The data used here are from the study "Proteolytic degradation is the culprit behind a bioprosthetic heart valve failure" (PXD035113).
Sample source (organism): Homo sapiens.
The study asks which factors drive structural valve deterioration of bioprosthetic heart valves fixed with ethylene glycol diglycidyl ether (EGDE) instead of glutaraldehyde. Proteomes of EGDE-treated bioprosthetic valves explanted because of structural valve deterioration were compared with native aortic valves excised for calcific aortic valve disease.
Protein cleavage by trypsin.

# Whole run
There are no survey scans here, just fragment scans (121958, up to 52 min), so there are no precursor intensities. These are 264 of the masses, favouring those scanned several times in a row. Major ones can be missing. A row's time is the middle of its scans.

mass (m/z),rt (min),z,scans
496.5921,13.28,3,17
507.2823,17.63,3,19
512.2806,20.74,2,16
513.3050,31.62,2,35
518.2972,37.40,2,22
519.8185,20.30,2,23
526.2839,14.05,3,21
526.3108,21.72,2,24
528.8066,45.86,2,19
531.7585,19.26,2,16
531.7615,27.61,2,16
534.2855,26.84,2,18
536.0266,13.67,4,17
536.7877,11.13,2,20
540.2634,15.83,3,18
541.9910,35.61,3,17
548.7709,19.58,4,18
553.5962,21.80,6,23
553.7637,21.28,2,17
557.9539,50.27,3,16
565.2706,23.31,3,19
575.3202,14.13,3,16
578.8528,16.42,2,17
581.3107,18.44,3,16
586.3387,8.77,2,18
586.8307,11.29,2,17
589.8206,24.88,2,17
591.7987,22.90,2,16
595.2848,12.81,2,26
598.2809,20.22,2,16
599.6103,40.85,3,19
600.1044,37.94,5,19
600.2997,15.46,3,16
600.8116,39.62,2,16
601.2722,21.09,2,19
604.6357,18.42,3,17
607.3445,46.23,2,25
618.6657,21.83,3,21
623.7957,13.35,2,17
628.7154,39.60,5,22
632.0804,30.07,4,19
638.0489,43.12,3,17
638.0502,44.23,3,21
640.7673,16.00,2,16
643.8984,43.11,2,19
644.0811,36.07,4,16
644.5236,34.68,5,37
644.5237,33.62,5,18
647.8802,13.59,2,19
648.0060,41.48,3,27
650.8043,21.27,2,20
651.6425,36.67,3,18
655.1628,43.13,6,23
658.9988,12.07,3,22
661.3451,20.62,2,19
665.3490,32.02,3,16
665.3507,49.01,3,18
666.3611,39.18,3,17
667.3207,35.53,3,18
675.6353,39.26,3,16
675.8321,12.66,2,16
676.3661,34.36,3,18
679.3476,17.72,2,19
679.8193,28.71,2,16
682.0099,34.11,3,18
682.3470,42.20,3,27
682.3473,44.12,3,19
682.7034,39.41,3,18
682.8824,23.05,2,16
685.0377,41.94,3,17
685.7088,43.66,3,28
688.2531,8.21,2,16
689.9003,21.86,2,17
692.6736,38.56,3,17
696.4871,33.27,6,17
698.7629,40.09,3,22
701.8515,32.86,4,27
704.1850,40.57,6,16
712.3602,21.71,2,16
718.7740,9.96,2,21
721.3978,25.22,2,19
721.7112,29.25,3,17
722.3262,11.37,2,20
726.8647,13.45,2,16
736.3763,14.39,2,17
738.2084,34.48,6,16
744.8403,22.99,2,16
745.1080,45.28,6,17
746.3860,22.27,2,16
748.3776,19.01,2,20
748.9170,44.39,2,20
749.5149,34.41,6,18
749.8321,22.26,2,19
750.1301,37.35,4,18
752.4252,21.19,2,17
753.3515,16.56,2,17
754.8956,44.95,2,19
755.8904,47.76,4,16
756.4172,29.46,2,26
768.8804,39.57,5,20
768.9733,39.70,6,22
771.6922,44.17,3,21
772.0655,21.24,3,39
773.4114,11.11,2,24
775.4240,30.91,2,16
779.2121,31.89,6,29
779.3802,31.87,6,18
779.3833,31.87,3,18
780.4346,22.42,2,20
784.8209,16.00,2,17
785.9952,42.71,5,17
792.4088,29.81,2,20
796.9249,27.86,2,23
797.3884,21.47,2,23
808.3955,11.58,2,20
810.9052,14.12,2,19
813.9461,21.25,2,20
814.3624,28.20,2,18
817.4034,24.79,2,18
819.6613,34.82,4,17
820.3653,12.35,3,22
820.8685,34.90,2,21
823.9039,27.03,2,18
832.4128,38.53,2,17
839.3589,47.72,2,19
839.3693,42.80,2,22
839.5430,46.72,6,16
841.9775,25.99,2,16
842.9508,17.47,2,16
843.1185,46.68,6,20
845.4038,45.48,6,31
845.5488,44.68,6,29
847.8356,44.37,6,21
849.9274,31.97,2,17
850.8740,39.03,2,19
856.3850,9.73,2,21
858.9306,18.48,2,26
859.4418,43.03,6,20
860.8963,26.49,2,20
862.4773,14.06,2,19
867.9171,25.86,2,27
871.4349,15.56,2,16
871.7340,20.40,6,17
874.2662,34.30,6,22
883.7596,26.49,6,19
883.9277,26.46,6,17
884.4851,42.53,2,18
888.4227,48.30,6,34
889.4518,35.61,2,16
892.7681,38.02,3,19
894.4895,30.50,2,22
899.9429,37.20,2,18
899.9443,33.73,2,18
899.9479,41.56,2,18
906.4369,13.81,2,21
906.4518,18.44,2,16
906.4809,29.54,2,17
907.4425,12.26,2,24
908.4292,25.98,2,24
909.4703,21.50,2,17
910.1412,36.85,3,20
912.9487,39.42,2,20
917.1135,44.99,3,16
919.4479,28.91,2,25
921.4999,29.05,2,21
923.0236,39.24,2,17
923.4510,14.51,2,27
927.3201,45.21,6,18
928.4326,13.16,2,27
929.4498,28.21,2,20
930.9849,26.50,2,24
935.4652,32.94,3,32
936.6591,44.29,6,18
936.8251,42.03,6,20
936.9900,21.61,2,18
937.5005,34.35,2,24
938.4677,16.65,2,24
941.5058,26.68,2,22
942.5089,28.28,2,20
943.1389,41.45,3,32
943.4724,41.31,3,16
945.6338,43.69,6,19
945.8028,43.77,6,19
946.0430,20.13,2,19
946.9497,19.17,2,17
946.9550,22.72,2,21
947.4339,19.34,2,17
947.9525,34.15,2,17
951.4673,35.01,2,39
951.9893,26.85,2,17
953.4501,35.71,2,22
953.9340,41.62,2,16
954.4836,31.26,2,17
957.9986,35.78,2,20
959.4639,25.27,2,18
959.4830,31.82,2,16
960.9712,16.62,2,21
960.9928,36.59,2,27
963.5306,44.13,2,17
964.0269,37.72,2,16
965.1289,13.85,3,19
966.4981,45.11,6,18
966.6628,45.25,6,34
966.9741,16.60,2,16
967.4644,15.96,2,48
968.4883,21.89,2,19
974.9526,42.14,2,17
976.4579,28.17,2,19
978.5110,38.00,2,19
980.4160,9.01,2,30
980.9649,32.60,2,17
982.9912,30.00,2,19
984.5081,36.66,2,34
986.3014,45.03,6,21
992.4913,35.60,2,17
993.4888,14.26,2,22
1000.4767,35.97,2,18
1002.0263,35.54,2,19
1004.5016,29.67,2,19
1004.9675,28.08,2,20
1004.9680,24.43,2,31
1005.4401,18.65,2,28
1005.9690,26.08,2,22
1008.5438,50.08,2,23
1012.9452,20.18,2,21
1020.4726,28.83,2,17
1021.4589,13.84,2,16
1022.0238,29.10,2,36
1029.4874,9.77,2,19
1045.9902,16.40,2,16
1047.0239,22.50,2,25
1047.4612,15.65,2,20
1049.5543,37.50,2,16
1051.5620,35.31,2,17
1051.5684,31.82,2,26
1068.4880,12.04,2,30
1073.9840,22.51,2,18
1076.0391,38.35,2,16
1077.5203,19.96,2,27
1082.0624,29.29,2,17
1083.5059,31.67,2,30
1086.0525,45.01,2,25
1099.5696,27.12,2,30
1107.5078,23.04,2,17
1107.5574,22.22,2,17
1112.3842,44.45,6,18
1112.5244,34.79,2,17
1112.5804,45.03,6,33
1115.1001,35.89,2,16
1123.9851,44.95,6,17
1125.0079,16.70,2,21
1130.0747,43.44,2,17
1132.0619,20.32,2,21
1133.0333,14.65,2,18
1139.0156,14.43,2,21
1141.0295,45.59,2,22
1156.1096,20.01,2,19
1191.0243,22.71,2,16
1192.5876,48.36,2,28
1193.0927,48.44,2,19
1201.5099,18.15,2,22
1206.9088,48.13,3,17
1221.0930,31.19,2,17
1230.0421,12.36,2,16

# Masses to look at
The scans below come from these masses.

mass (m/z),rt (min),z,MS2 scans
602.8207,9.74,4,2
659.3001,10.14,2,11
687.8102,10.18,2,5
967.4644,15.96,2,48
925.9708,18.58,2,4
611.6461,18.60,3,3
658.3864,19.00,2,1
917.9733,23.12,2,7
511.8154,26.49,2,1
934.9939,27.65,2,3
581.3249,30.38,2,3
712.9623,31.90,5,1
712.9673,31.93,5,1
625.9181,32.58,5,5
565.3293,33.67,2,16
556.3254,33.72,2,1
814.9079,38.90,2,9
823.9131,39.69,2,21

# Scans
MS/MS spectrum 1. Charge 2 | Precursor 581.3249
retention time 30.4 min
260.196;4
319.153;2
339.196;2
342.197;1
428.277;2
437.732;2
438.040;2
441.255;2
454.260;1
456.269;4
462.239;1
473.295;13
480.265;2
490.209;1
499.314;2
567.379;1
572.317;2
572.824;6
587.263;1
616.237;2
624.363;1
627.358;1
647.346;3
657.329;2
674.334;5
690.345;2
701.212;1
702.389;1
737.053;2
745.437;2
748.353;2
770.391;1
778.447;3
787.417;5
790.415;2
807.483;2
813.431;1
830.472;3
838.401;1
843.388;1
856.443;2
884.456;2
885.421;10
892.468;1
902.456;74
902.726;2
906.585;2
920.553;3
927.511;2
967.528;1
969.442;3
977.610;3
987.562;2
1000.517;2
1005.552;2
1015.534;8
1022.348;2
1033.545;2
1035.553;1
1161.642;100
Peak identities:
* 260.196 = y2 +LK
* 892.468 = y6
* 1005.552 = y7 +L
* 456.269 = b3 +RLW
* 674.334 = b4 +W(+31.99)
* 787.417 = b5 +L
* 902.456 = b6 +D
* 1015.534 = b7 +L
* 437.732 = y6-H2O++
* 770.391 = b5-NH3
* 884.456 = b6-H2O
* 885.421 = b6-NH3
* 428.277 = a3
* 572.317 = p-H2O++
* 1161.642 = p
Candidate: RLWW(+31.99)LDLK
Assignment confidence: 85%
Not ruled out: other (confidence 15%)

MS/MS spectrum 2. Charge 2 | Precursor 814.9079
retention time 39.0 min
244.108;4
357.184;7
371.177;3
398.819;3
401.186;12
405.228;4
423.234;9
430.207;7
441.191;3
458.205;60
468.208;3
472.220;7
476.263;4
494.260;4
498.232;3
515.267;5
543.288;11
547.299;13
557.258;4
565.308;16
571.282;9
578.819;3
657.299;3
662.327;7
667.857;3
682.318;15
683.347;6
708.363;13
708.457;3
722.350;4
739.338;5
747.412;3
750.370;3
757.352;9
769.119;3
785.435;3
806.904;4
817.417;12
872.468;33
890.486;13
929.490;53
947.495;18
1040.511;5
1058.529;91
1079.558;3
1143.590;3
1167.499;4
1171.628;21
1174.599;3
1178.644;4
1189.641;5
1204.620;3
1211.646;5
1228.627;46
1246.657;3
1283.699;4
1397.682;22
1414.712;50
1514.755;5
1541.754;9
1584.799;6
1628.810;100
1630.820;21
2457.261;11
Peak identities: -
Candidate: unassigned

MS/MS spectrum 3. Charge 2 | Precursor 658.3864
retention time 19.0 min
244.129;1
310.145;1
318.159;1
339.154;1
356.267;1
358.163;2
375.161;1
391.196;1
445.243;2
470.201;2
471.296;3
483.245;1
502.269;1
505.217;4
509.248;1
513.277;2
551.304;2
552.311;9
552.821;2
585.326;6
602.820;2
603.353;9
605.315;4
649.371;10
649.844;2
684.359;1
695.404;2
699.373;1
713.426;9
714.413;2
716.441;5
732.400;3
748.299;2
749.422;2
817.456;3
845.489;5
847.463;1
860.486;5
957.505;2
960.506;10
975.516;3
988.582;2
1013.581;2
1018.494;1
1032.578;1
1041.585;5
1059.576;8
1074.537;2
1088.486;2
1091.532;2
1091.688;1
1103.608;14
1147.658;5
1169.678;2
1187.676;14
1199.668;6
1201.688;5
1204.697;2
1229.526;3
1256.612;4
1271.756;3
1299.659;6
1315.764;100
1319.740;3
Peak identities: -
Candidate: no reliable match

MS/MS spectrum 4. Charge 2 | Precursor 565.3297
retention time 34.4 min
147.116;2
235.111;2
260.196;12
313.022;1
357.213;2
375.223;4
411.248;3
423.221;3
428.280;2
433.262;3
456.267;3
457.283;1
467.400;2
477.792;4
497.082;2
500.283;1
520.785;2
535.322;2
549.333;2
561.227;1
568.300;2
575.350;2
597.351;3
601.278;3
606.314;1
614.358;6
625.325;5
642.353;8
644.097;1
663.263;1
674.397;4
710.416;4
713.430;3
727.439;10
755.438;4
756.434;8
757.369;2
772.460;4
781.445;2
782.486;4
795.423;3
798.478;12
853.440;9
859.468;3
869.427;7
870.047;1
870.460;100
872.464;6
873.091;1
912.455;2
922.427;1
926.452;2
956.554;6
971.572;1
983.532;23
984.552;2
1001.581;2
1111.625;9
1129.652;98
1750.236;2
Against scan 1, this peptide measures about 31.99 Da lighter. Recurring here: that scan's b3 and y2. Moved by the same mass: that scan's b4 to 642.353, b5 to 755.438, b6 to 870.460, b7 to 983.532.
Peak identities:
* 260.196 = y2 +LK
* 375.223 = y3 +D
* 674.397 = y5 +WL
* 456.267 = b3 +RLW
* 642.353 = b4 +W
* 755.438 = b5 +L
* 870.460 = b6 +D
* 983.532 = b7 +L
* 357.213 = y3-H2O
* 625.325 = b4-NH3
* 853.440 = b6-NH3
* 428.280 = a3
* 614.358 = a4
* 727.439 = a5
* 1129.652 = p
* 601.278 = WWLD internal
Candidate: RLWWLDLK
Assignment confidence: 90%

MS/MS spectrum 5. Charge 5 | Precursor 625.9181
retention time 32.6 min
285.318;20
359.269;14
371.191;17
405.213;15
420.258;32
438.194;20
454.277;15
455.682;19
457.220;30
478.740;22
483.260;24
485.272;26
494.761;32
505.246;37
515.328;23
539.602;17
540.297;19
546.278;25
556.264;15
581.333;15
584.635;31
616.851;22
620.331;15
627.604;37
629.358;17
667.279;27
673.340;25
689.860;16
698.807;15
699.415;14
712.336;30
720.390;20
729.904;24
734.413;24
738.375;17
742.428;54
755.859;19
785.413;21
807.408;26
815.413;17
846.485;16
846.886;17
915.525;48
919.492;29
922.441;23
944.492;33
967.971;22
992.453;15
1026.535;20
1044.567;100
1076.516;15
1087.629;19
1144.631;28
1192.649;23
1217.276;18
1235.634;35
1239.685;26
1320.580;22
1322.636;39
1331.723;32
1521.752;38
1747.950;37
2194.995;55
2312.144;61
Peak identities:
* 720.390 = y6
* 807.408 = y7 +S
* 2312.144 = y22
* 485.272 = b5
* 699.415 = b7 +LT
* 1192.649 = b12
* 1521.752 = b15 +VDD
* 967.971 = b19++
* 581.333 = b6-NH3
Candidate: KVADALTN(+0.98)AVAHVDDMPNALSALSDLHAHK
Assignment confidence: 40%
Not ruled out: other (confidence 60%)

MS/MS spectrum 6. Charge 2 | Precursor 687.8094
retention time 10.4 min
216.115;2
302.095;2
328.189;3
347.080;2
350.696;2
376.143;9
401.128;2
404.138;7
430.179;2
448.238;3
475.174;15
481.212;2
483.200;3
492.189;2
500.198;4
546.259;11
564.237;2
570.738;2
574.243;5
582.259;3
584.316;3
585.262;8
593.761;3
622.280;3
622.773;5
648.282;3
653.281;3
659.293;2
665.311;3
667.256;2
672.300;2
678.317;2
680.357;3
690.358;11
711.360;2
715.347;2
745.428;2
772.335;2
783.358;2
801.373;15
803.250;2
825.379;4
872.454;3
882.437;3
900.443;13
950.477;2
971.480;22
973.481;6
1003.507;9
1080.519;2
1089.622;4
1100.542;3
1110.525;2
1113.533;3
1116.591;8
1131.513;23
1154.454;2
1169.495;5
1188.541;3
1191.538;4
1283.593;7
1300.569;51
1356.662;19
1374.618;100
Peak identities:
* 448.238 = y4
* 801.373 = y7 +SEH
* 900.443 = y8 +V
* 971.480 = y9 +A
* 1131.513 = y10 +C(+57.02)
* 404.138 = b2 +(+57.02)-WC(+57.02)
* 475.174 = b3 +A
* 574.243 = b4 +V
* 564.237 = b9++
* 783.358 = y7-H2O
* 882.437 = y8-H2O
* 216.115 = a1
* 376.143 = a2
* 1374.618 = p
Candidate: (+57.02)-WC(+57.02)AVSEHEATK
Assignment confidence: 90%

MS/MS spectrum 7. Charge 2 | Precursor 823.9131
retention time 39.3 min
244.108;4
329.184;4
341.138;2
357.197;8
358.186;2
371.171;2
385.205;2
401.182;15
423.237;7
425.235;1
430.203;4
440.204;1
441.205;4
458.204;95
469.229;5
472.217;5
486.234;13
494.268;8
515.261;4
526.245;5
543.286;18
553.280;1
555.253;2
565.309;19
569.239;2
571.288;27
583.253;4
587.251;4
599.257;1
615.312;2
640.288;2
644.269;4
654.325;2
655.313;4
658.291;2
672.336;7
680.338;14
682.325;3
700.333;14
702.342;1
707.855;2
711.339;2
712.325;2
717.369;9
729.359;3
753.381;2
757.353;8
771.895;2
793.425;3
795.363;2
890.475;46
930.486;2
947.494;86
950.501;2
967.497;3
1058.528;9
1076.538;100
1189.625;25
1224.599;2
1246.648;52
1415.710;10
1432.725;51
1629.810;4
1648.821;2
Peak identities:
* 423.237 = y3 +FTR
* 494.268 = y4 +A
* 565.309 = y5 +A
* 680.338 = y6 +D
* 793.425 = y7 +I
* 890.475 = y8 +P
* 947.494 = y9 +G
* 1076.538 = y10 +E
* 1189.625 = y11 +I
* 1246.648 = y12 +G
* 1432.725 = y13 +W
* 401.182 = b3 +DVW
* 458.204 = b4 +G
* 571.288 = b5 +I
* 700.333 = b6 +E
* 757.353 = b7 +G
* 967.497 = b9 +PI
* 1224.599 = b12 +DAA
* 1058.528 = y10-H2O
* 615.312 = y12-NH3++
* 1415.710 = y13-NH3
* 707.855 = y13-H2O++
* 553.280 = b5-H2O
* 682.325 = b6-H2O
* 672.336 = a6
* 729.359 = a7
* 244.108 = WG internal
* 486.234 = WGIE internal
Candidate: DVWGIEGPIDAAFTR
Assignment confidence: 99%

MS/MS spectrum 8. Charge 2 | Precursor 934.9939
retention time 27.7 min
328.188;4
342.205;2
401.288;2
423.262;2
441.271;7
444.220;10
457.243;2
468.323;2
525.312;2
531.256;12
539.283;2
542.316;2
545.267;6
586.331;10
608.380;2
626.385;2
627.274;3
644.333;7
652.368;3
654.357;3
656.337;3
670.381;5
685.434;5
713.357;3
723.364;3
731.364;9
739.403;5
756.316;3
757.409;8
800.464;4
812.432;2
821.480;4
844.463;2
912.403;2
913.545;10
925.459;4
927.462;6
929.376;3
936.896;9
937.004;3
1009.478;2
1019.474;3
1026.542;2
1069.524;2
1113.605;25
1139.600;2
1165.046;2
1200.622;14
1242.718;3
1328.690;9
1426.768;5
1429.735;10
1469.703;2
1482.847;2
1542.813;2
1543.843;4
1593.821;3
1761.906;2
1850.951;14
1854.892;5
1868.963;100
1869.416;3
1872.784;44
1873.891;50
Peak identities:
* 401.288 = y3 +IIR
* 685.434 = y6 +GNL
* 800.464 = y7 +D
* 913.545 = y8 +L
* 1242.718 = y11 +ETV
* 627.274 = b5
* 756.316 = b6 +E
* 1069.524 = b9 +TVL
* 1868.963 = p
Candidate: (+57.02)-SPEQQETVLDGNLIIR
Assignment confidence: 35%
Not ruled out: other (confidence 65%)

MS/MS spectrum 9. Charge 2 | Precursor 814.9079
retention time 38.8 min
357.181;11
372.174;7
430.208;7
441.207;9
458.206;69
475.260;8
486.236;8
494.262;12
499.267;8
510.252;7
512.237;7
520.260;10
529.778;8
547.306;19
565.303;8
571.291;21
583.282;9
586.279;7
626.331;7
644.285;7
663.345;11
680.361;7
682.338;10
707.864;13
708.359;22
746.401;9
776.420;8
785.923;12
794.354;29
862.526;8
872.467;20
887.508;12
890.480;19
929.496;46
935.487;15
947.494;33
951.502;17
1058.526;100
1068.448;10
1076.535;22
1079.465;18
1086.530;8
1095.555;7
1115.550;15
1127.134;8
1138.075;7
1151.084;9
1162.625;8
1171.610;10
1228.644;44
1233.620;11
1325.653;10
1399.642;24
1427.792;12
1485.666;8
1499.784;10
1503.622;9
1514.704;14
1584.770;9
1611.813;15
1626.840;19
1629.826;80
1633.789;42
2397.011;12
Peak identities: -
Candidate: no peptide assigned

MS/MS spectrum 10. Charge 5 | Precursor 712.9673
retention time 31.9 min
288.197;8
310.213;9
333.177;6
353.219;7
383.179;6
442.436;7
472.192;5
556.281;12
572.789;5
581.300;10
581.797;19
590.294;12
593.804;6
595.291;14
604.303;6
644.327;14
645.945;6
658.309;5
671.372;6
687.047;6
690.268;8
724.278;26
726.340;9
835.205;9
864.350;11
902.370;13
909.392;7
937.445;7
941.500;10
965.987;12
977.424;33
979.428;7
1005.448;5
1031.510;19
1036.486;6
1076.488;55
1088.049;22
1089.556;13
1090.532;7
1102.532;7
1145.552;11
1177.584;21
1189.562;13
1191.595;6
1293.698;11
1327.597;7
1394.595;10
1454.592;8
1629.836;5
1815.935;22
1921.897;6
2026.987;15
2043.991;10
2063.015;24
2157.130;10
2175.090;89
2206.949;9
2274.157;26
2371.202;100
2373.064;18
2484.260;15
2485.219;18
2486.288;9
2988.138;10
Peak identities: -
Candidate: unknown

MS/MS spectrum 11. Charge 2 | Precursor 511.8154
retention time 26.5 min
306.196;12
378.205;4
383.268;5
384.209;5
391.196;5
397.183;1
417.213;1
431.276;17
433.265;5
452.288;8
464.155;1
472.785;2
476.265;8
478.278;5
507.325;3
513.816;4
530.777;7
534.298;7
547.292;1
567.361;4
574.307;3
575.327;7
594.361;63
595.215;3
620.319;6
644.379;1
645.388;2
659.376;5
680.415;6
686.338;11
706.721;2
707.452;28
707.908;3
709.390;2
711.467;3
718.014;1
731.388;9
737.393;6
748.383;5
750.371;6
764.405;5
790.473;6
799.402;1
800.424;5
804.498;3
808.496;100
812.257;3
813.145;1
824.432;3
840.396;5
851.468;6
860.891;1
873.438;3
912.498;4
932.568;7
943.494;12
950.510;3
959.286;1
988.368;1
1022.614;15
Peak identities:
* 594.361 = y5
* 707.452 = y6 +L
* 808.496 = y7 +T
* 790.473 = y7-H2O
* 452.288 = y8-H2O++
* 378.205 = TLY internal
Candidate: TLTLYVGKK
Assignment confidence: 30%
Not ruled out: other (confidence 70%)

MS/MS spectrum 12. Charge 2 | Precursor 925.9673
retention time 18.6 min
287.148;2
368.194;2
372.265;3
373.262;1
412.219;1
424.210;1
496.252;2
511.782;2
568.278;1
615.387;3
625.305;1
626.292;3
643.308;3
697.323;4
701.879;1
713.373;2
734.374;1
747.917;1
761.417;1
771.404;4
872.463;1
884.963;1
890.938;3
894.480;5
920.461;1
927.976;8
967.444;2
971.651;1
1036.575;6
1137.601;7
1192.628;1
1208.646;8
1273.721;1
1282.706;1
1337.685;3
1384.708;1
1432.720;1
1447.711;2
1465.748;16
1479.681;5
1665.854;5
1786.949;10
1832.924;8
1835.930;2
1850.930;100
Peak identities:
* 372.265 = y3 +PKK
* 761.417 = y6 +M(+15.99)EL
* 1036.575 = y8 +FQ
* 1137.601 = y9 +T
* 1208.646 = y10 +A
* 1337.685 = y11 +E
* 1465.748 = y12 +Q
* 1665.854 = y14 +TV
* 643.308 = b6
* 1479.681 = b13
* 872.463 = y7-NH3
* 1447.711 = y12-H2O
* 368.194 = b4-H2O
* 496.252 = b5-H2O
* 625.305 = b6-H2O
* 626.292 = b6-NH3
* 697.323 = b7-NH3
* 1850.930 = p
Candidate: ANTVQEATFQM(+15.99)ELPKK
Assignment confidence: 90%

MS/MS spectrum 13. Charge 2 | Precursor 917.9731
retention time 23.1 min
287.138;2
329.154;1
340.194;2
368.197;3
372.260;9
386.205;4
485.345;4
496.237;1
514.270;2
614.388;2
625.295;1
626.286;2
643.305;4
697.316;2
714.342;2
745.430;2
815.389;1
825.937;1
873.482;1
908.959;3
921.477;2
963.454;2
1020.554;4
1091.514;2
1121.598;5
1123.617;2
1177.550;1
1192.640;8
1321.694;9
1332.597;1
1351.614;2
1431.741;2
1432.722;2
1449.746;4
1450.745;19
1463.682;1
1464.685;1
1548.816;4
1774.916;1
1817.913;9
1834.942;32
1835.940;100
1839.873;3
Relative to scan 12, this peptide measures about 15.99 Da lighter. Shared peaks include scan 12's b6 and y3. Shifted by that mass: that scan's b13 to 1463.682, y6 to 745.430, y9 to 1121.598, y10 to 1192.640, y11 to 1321.694.
Peak identities:
* 372.260 = y3 +PKK
* 485.345 = y4 +L
* 614.388 = y5 +E
* 745.430 = y6 +M
* 873.482 = y7 +Q
* 1020.554 = y8 +F
* 1121.598 = y9 +T
* 1192.640 = y10 +A
* 1321.694 = y11 +E
* 1449.746 = y12 +Q
* 1548.816 = y13 +V
* 287.138 = b3 +ANT
* 386.205 = b4 +V
* 514.270 = b5 +Q
* 643.305 = b6 +E
* 714.342 = b7 +A
* 815.389 = b8 +T
* 1463.682 = b13
* 1431.741 = y12-H2O
* 1432.722 = y12-NH3
* 368.197 = b4-H2O
* 625.295 = b6-H2O
* 626.286 = b6-NH3
* 697.316 = b7-NH3
* 1332.597 = b12-H2O
* 908.959 = p-H2O++
* 1834.942 = p
* 1464.685 = b13 iso1
Candidate: ANTVQEATFQMELPKK
Assignment confidence: 99%

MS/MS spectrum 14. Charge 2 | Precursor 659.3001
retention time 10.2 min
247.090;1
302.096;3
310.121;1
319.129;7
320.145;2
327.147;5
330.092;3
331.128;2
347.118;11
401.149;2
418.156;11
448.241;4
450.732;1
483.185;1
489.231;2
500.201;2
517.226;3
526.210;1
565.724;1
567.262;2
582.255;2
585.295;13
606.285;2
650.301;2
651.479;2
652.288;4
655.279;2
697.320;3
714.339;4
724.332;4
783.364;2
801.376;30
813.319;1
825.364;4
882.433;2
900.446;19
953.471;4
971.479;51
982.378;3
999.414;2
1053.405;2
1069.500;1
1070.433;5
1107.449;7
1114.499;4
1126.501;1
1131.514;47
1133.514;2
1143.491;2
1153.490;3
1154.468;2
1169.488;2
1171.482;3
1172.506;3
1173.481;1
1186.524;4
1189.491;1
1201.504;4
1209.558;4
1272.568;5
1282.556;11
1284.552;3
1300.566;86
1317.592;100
Compared with scan 6, this peptide measures about 57.02 Da lighter. Shared peaks include that scan's y4, y7, y8, y9 and y10. Shifted by that mass: scan 6's b2 to 347.118, b3 to 418.156, b4 to 517.226.
Peak identities:
* 448.241 = y4
* 585.295 = y5 +H
* 714.339 = y6 +E
* 801.376 = y7 +S
* 900.446 = y8 +V
* 450.732 = y8++
* 971.479 = y9 +A
* 1131.514 = y10 +C(+57.02)
* 347.118 = b2 +WC(+57.02)
* 418.156 = b3 +A
* 517.226 = b4 +V
* 999.414 = b8
* 500.201 = b8++
* 1070.433 = b9 +A
* 1171.482 = b10 +T
* 697.320 = y6-NH3
* 783.364 = y7-H2O
* 882.433 = y8-H2O
* 953.471 = y9-H2O
* 1114.499 = y10-NH3
* 1153.490 = b10-H2O
* 489.231 = a4
* 1143.491 = a10
* 650.301 = p-H2O++
* 1317.592 = p
* 483.185 = SEHE internal
Candidate: WC(+57.02)AVSEHEATK
Assignment confidence: 99%

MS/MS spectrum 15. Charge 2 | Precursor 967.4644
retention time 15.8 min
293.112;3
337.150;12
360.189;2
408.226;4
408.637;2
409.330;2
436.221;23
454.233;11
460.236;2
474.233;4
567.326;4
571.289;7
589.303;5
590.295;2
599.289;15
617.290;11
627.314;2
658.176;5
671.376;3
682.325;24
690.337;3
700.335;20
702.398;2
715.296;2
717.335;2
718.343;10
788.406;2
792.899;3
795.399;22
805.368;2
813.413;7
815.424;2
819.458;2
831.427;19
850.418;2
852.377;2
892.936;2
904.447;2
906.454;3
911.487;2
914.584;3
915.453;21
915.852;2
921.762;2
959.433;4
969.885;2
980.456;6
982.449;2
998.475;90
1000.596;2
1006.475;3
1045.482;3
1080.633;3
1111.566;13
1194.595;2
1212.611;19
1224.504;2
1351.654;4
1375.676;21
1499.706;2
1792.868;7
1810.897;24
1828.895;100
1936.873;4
Peak identities:
* 454.233 = b4
* 617.290 = b5 +Y
* 718.343 = b6 +T
* 831.427 = b7 +L
* 337.150 = b3-H2O
* 436.221 = b4-H2O
* 599.289 = b5-H2O
* 700.335 = b6-H2O
* 813.413 = b7-H2O
* 1351.654 = b12-H2O
Candidate: EPQVYTLPPSQEE(+57.02)MTK
Assignment confidence: 25%
Not ruled out: EPQVYTLPPSQE(+57.02)EMTK (confidence 10%); other (confidence 65%)

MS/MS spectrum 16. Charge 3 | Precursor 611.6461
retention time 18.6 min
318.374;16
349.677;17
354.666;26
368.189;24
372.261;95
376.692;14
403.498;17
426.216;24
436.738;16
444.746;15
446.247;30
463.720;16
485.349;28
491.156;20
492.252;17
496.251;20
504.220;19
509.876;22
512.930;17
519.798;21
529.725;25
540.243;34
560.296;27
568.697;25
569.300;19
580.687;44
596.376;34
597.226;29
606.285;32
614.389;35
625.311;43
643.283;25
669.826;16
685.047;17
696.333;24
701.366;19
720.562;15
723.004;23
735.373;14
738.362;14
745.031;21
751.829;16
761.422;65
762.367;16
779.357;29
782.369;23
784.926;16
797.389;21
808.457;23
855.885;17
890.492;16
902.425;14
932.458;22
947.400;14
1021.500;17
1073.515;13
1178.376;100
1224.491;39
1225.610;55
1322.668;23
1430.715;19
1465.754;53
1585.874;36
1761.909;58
Peak identities:
* 372.261 = y3 +PKK
* 485.349 = y4 +L
* 614.389 = y5 +E
* 761.422 = y6 +M(+15.99)
* 569.300 = y9++ +TFQ
* 1465.754 = y12 +QEA
* 1761.909 = y15 +NT(-18.01)V
* 368.189 = b4
* 496.251 = b5 +Q
* 696.333 = b7 +EA
* 797.389 = b8 +T
* 596.376 = y5-H2O
* 436.738 = y7-NH3++
* 560.296 = y9-H2O++
* 779.357 = b8-H2O
Candidate: ANT(-18.01)VQEATFQM(+15.99)ELPKK
Assignment confidence: 40%
Not ruled out: ANTVQEAT(-18.01)FQM(+15.99)ELPKK (confidence 25%); ANTVQE(-18.01)ATFQM(+15.99)ELPKK (confidence 15%); other (confidence 20%)

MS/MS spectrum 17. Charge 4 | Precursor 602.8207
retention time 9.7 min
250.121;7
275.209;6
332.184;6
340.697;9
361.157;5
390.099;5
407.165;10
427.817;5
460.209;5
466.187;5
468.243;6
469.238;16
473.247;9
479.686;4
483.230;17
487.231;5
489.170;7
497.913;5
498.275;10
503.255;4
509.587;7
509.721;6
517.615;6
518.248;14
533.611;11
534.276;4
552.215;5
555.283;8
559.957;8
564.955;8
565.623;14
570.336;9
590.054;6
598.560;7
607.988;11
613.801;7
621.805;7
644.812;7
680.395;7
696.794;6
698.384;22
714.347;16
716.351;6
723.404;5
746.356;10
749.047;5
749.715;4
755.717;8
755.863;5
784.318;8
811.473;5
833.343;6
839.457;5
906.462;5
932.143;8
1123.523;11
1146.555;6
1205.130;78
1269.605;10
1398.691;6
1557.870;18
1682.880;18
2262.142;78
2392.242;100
Peak identities:
* 275.209 = y2 +KK
* 570.336 = y5 +ASH
* 698.384 = y6 +Q
* 811.473 = y7 +I
* 1557.870 = y14
* 487.231 = b4
* 714.347 = b6 +IN
* 483.230 = b8++ +HN
* 1123.523 = b10 +SA
* 1398.691 = b12 +FK
* 509.587 = b13+++ +Q
* 2262.142 = b20
* 680.395 = y6-H2O
* 340.697 = y6-H2O++
* 839.457 = y15-NH3++
* 598.560 = p-NH3++++
Candidate: RSENINHNSAFKQAIQASHKK
Assignment confidence: 99%

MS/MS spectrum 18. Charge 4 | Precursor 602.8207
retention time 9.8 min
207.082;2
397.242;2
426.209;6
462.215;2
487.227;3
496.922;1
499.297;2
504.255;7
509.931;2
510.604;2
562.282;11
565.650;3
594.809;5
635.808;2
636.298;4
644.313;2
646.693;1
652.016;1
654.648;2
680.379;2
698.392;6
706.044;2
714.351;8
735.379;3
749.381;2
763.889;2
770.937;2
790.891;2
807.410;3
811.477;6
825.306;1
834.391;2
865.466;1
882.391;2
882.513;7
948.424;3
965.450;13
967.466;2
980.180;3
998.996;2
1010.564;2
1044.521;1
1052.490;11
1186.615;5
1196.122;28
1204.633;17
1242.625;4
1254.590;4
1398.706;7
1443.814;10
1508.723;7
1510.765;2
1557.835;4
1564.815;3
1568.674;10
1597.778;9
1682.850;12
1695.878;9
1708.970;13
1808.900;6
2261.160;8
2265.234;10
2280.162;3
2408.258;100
The same precursor as scan 17 and at about the same time. The peaks in common include that scan's b4, b6, b12, y6 and y7.
Peak identities:
* 499.297 = y4
* 698.392 = y6 +QA
* 811.477 = y7 +I
* 882.513 = y8 +A
* 1010.564 = y9 +Q
* 1443.814 = y13
* 1557.835 = y14 +N
* 565.650 = y15+++ +H
* 487.227 = b4
* 714.351 = b6 +IN
* 426.209 = b7++ +H
* 965.450 = b8 +N
* 1052.490 = b9 +S
* 635.808 = b11++ +AF
* 1398.706 = b12 +K
* 763.889 = b13++ +Q
* 1597.778 = b14 +A
* 998.996 = b18++
* 680.379 = y6-H2O
* 397.242 = y7-H2O++
* 834.391 = b7-NH3
* 948.424 = b8-NH3
* 1508.723 = b13-H2O
* 790.891 = b14-NH3++
* 1204.633 = p++
* 2408.258 = p
Candidate: RSENINHNSAFKQAIQASHKK
Assignment confidence: 99%

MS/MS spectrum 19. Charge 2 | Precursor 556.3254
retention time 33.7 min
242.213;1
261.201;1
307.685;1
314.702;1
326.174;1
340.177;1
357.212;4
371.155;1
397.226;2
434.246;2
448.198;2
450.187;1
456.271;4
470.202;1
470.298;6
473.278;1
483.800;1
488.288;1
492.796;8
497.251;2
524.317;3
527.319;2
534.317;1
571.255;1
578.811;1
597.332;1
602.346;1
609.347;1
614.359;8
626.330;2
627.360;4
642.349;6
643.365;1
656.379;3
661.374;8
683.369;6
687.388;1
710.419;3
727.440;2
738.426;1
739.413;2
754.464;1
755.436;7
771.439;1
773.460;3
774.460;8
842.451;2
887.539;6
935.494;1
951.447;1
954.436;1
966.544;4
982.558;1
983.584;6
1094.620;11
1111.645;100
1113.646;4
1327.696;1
Peak identities: -
Candidate: unknown

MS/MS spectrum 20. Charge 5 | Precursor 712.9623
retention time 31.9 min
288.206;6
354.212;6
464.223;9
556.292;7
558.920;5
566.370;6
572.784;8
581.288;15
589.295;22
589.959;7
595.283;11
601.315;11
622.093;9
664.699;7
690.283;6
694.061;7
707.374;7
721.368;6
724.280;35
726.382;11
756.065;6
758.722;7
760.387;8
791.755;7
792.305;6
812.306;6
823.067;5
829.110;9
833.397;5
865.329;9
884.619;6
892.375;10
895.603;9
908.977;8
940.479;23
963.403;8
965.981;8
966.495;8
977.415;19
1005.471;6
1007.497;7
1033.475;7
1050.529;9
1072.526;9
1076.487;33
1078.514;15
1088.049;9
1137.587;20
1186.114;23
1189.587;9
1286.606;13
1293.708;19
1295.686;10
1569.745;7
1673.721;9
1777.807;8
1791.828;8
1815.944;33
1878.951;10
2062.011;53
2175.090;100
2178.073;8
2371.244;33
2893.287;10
Peak identities: -
Candidate: unassigned

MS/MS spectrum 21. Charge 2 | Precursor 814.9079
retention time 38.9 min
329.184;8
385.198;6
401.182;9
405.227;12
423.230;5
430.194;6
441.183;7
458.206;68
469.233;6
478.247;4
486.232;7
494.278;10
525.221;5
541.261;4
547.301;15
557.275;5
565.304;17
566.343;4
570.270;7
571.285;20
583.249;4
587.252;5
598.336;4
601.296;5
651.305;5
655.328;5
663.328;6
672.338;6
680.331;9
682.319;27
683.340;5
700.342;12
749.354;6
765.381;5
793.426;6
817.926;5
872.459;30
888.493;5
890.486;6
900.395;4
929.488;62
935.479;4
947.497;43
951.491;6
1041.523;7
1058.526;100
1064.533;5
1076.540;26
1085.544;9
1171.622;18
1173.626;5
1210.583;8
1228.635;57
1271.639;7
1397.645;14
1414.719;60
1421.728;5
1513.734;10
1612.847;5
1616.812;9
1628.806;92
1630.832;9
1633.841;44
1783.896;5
Against scan 7, this peptide measures about 18.01 Da lighter. The peaks in common include that scan's b5, y3, y4, y5, y6, y7, y8 and y9. Moved by the same mass: that scan's b6 to 682.319, y10 to 1058.526, y11 to 1171.622, y12 to 1228.635, y13 to 1414.719.
Peak identities:
* 423.230 = y3 +FTR
* 494.278 = y4 +A
* 565.304 = y5 +A
* 680.331 = y6 +D
* 793.426 = y7 +I
* 890.486 = y8 +P
* 947.497 = y9 +G
* 1058.526 = y10 +E(-18.01)
* 1171.622 = y11 +I
* 1228.635 = y12 +G
* 1414.719 = y13 +W
* 401.182 = b3 +DVW
* 458.206 = b4 +G
* 571.285 = b5 +I
* 682.319 = b6 +E(-18.01)
* 405.227 = y3-H2O
* 547.301 = y5-H2O
* 872.459 = y8-H2O
* 929.488 = y9-H2O
* 1628.806 = p
Candidate: DVWGIE(-18.01)GPIDAAFTR
Assignment confidence: 60%
Not ruled out: DVWGIEGPID(-18.01)AAFTR (confidence 10%); DVWGIEGPIDAAFT(-18.01)R (confidence 10%); other (confidence 20%)

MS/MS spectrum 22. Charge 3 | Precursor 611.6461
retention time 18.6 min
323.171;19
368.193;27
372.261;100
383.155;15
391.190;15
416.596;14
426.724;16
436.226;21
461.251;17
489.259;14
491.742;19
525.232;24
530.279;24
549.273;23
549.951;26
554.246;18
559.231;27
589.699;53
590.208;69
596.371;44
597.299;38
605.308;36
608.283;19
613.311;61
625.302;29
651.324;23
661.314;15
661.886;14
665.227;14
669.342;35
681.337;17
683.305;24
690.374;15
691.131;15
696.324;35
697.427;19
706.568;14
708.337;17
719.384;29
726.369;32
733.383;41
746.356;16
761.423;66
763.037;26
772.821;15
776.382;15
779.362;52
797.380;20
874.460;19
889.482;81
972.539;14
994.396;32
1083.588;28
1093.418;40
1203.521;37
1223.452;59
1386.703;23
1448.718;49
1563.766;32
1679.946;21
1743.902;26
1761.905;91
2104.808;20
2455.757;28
Peak identities:
* 372.261 = y3 +PKK
* 761.423 = y6 +M(+15.99)EL
* 889.482 = y7 +Q
* 669.342 = y11++
* 549.951 = y14+++ +T(-18.01)VQ
* 368.193 = b4
* 797.380 = b8
* 697.427 = y6-CH4SO
* 1448.718 = y12-NH3
* 779.362 = b8-H2O
Candidate: ANT(-18.01)VQEATFQM(+15.99)ELPKK
Assignment confidence: 85%
Not ruled out: other (confidence 15%)

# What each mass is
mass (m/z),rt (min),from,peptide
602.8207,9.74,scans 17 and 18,RSENINHNSAFKQAIQASHKK
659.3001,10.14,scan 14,WC(+57.02)AVSEHEATK
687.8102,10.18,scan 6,(+57.02)-WC(+57.02)AVSEHEATK
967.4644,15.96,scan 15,EPQVYTLPPSQEE(+57.02)MTK (only a guess)
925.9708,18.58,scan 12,ANTVQEATFQM(+15.99)ELPKK
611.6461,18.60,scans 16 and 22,ANT(-18.01)VQEATFQM(+15.99)ELPKK
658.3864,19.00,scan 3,unknown
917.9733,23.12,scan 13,ANTVQEATFQMELPKK
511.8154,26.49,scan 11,TLTLYVGKK (only a guess)
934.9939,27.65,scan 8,(+57.02)-SPEQQETVLDGNLIIR (only a guess)
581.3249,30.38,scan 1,RLWW(+31.99)LDLK
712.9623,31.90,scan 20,unknown
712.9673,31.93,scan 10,unknown
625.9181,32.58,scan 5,KVADALTN(+0.98)AVAHVDDMPNALSALSDLHAHK (only a guess)
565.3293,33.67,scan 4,RLWWLDLK
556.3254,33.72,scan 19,unknown
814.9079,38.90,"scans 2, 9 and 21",DVWGIE(-18.01)GPIDAAFTR (uncertain)
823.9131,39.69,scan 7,DVWGIEGPIDAAFTR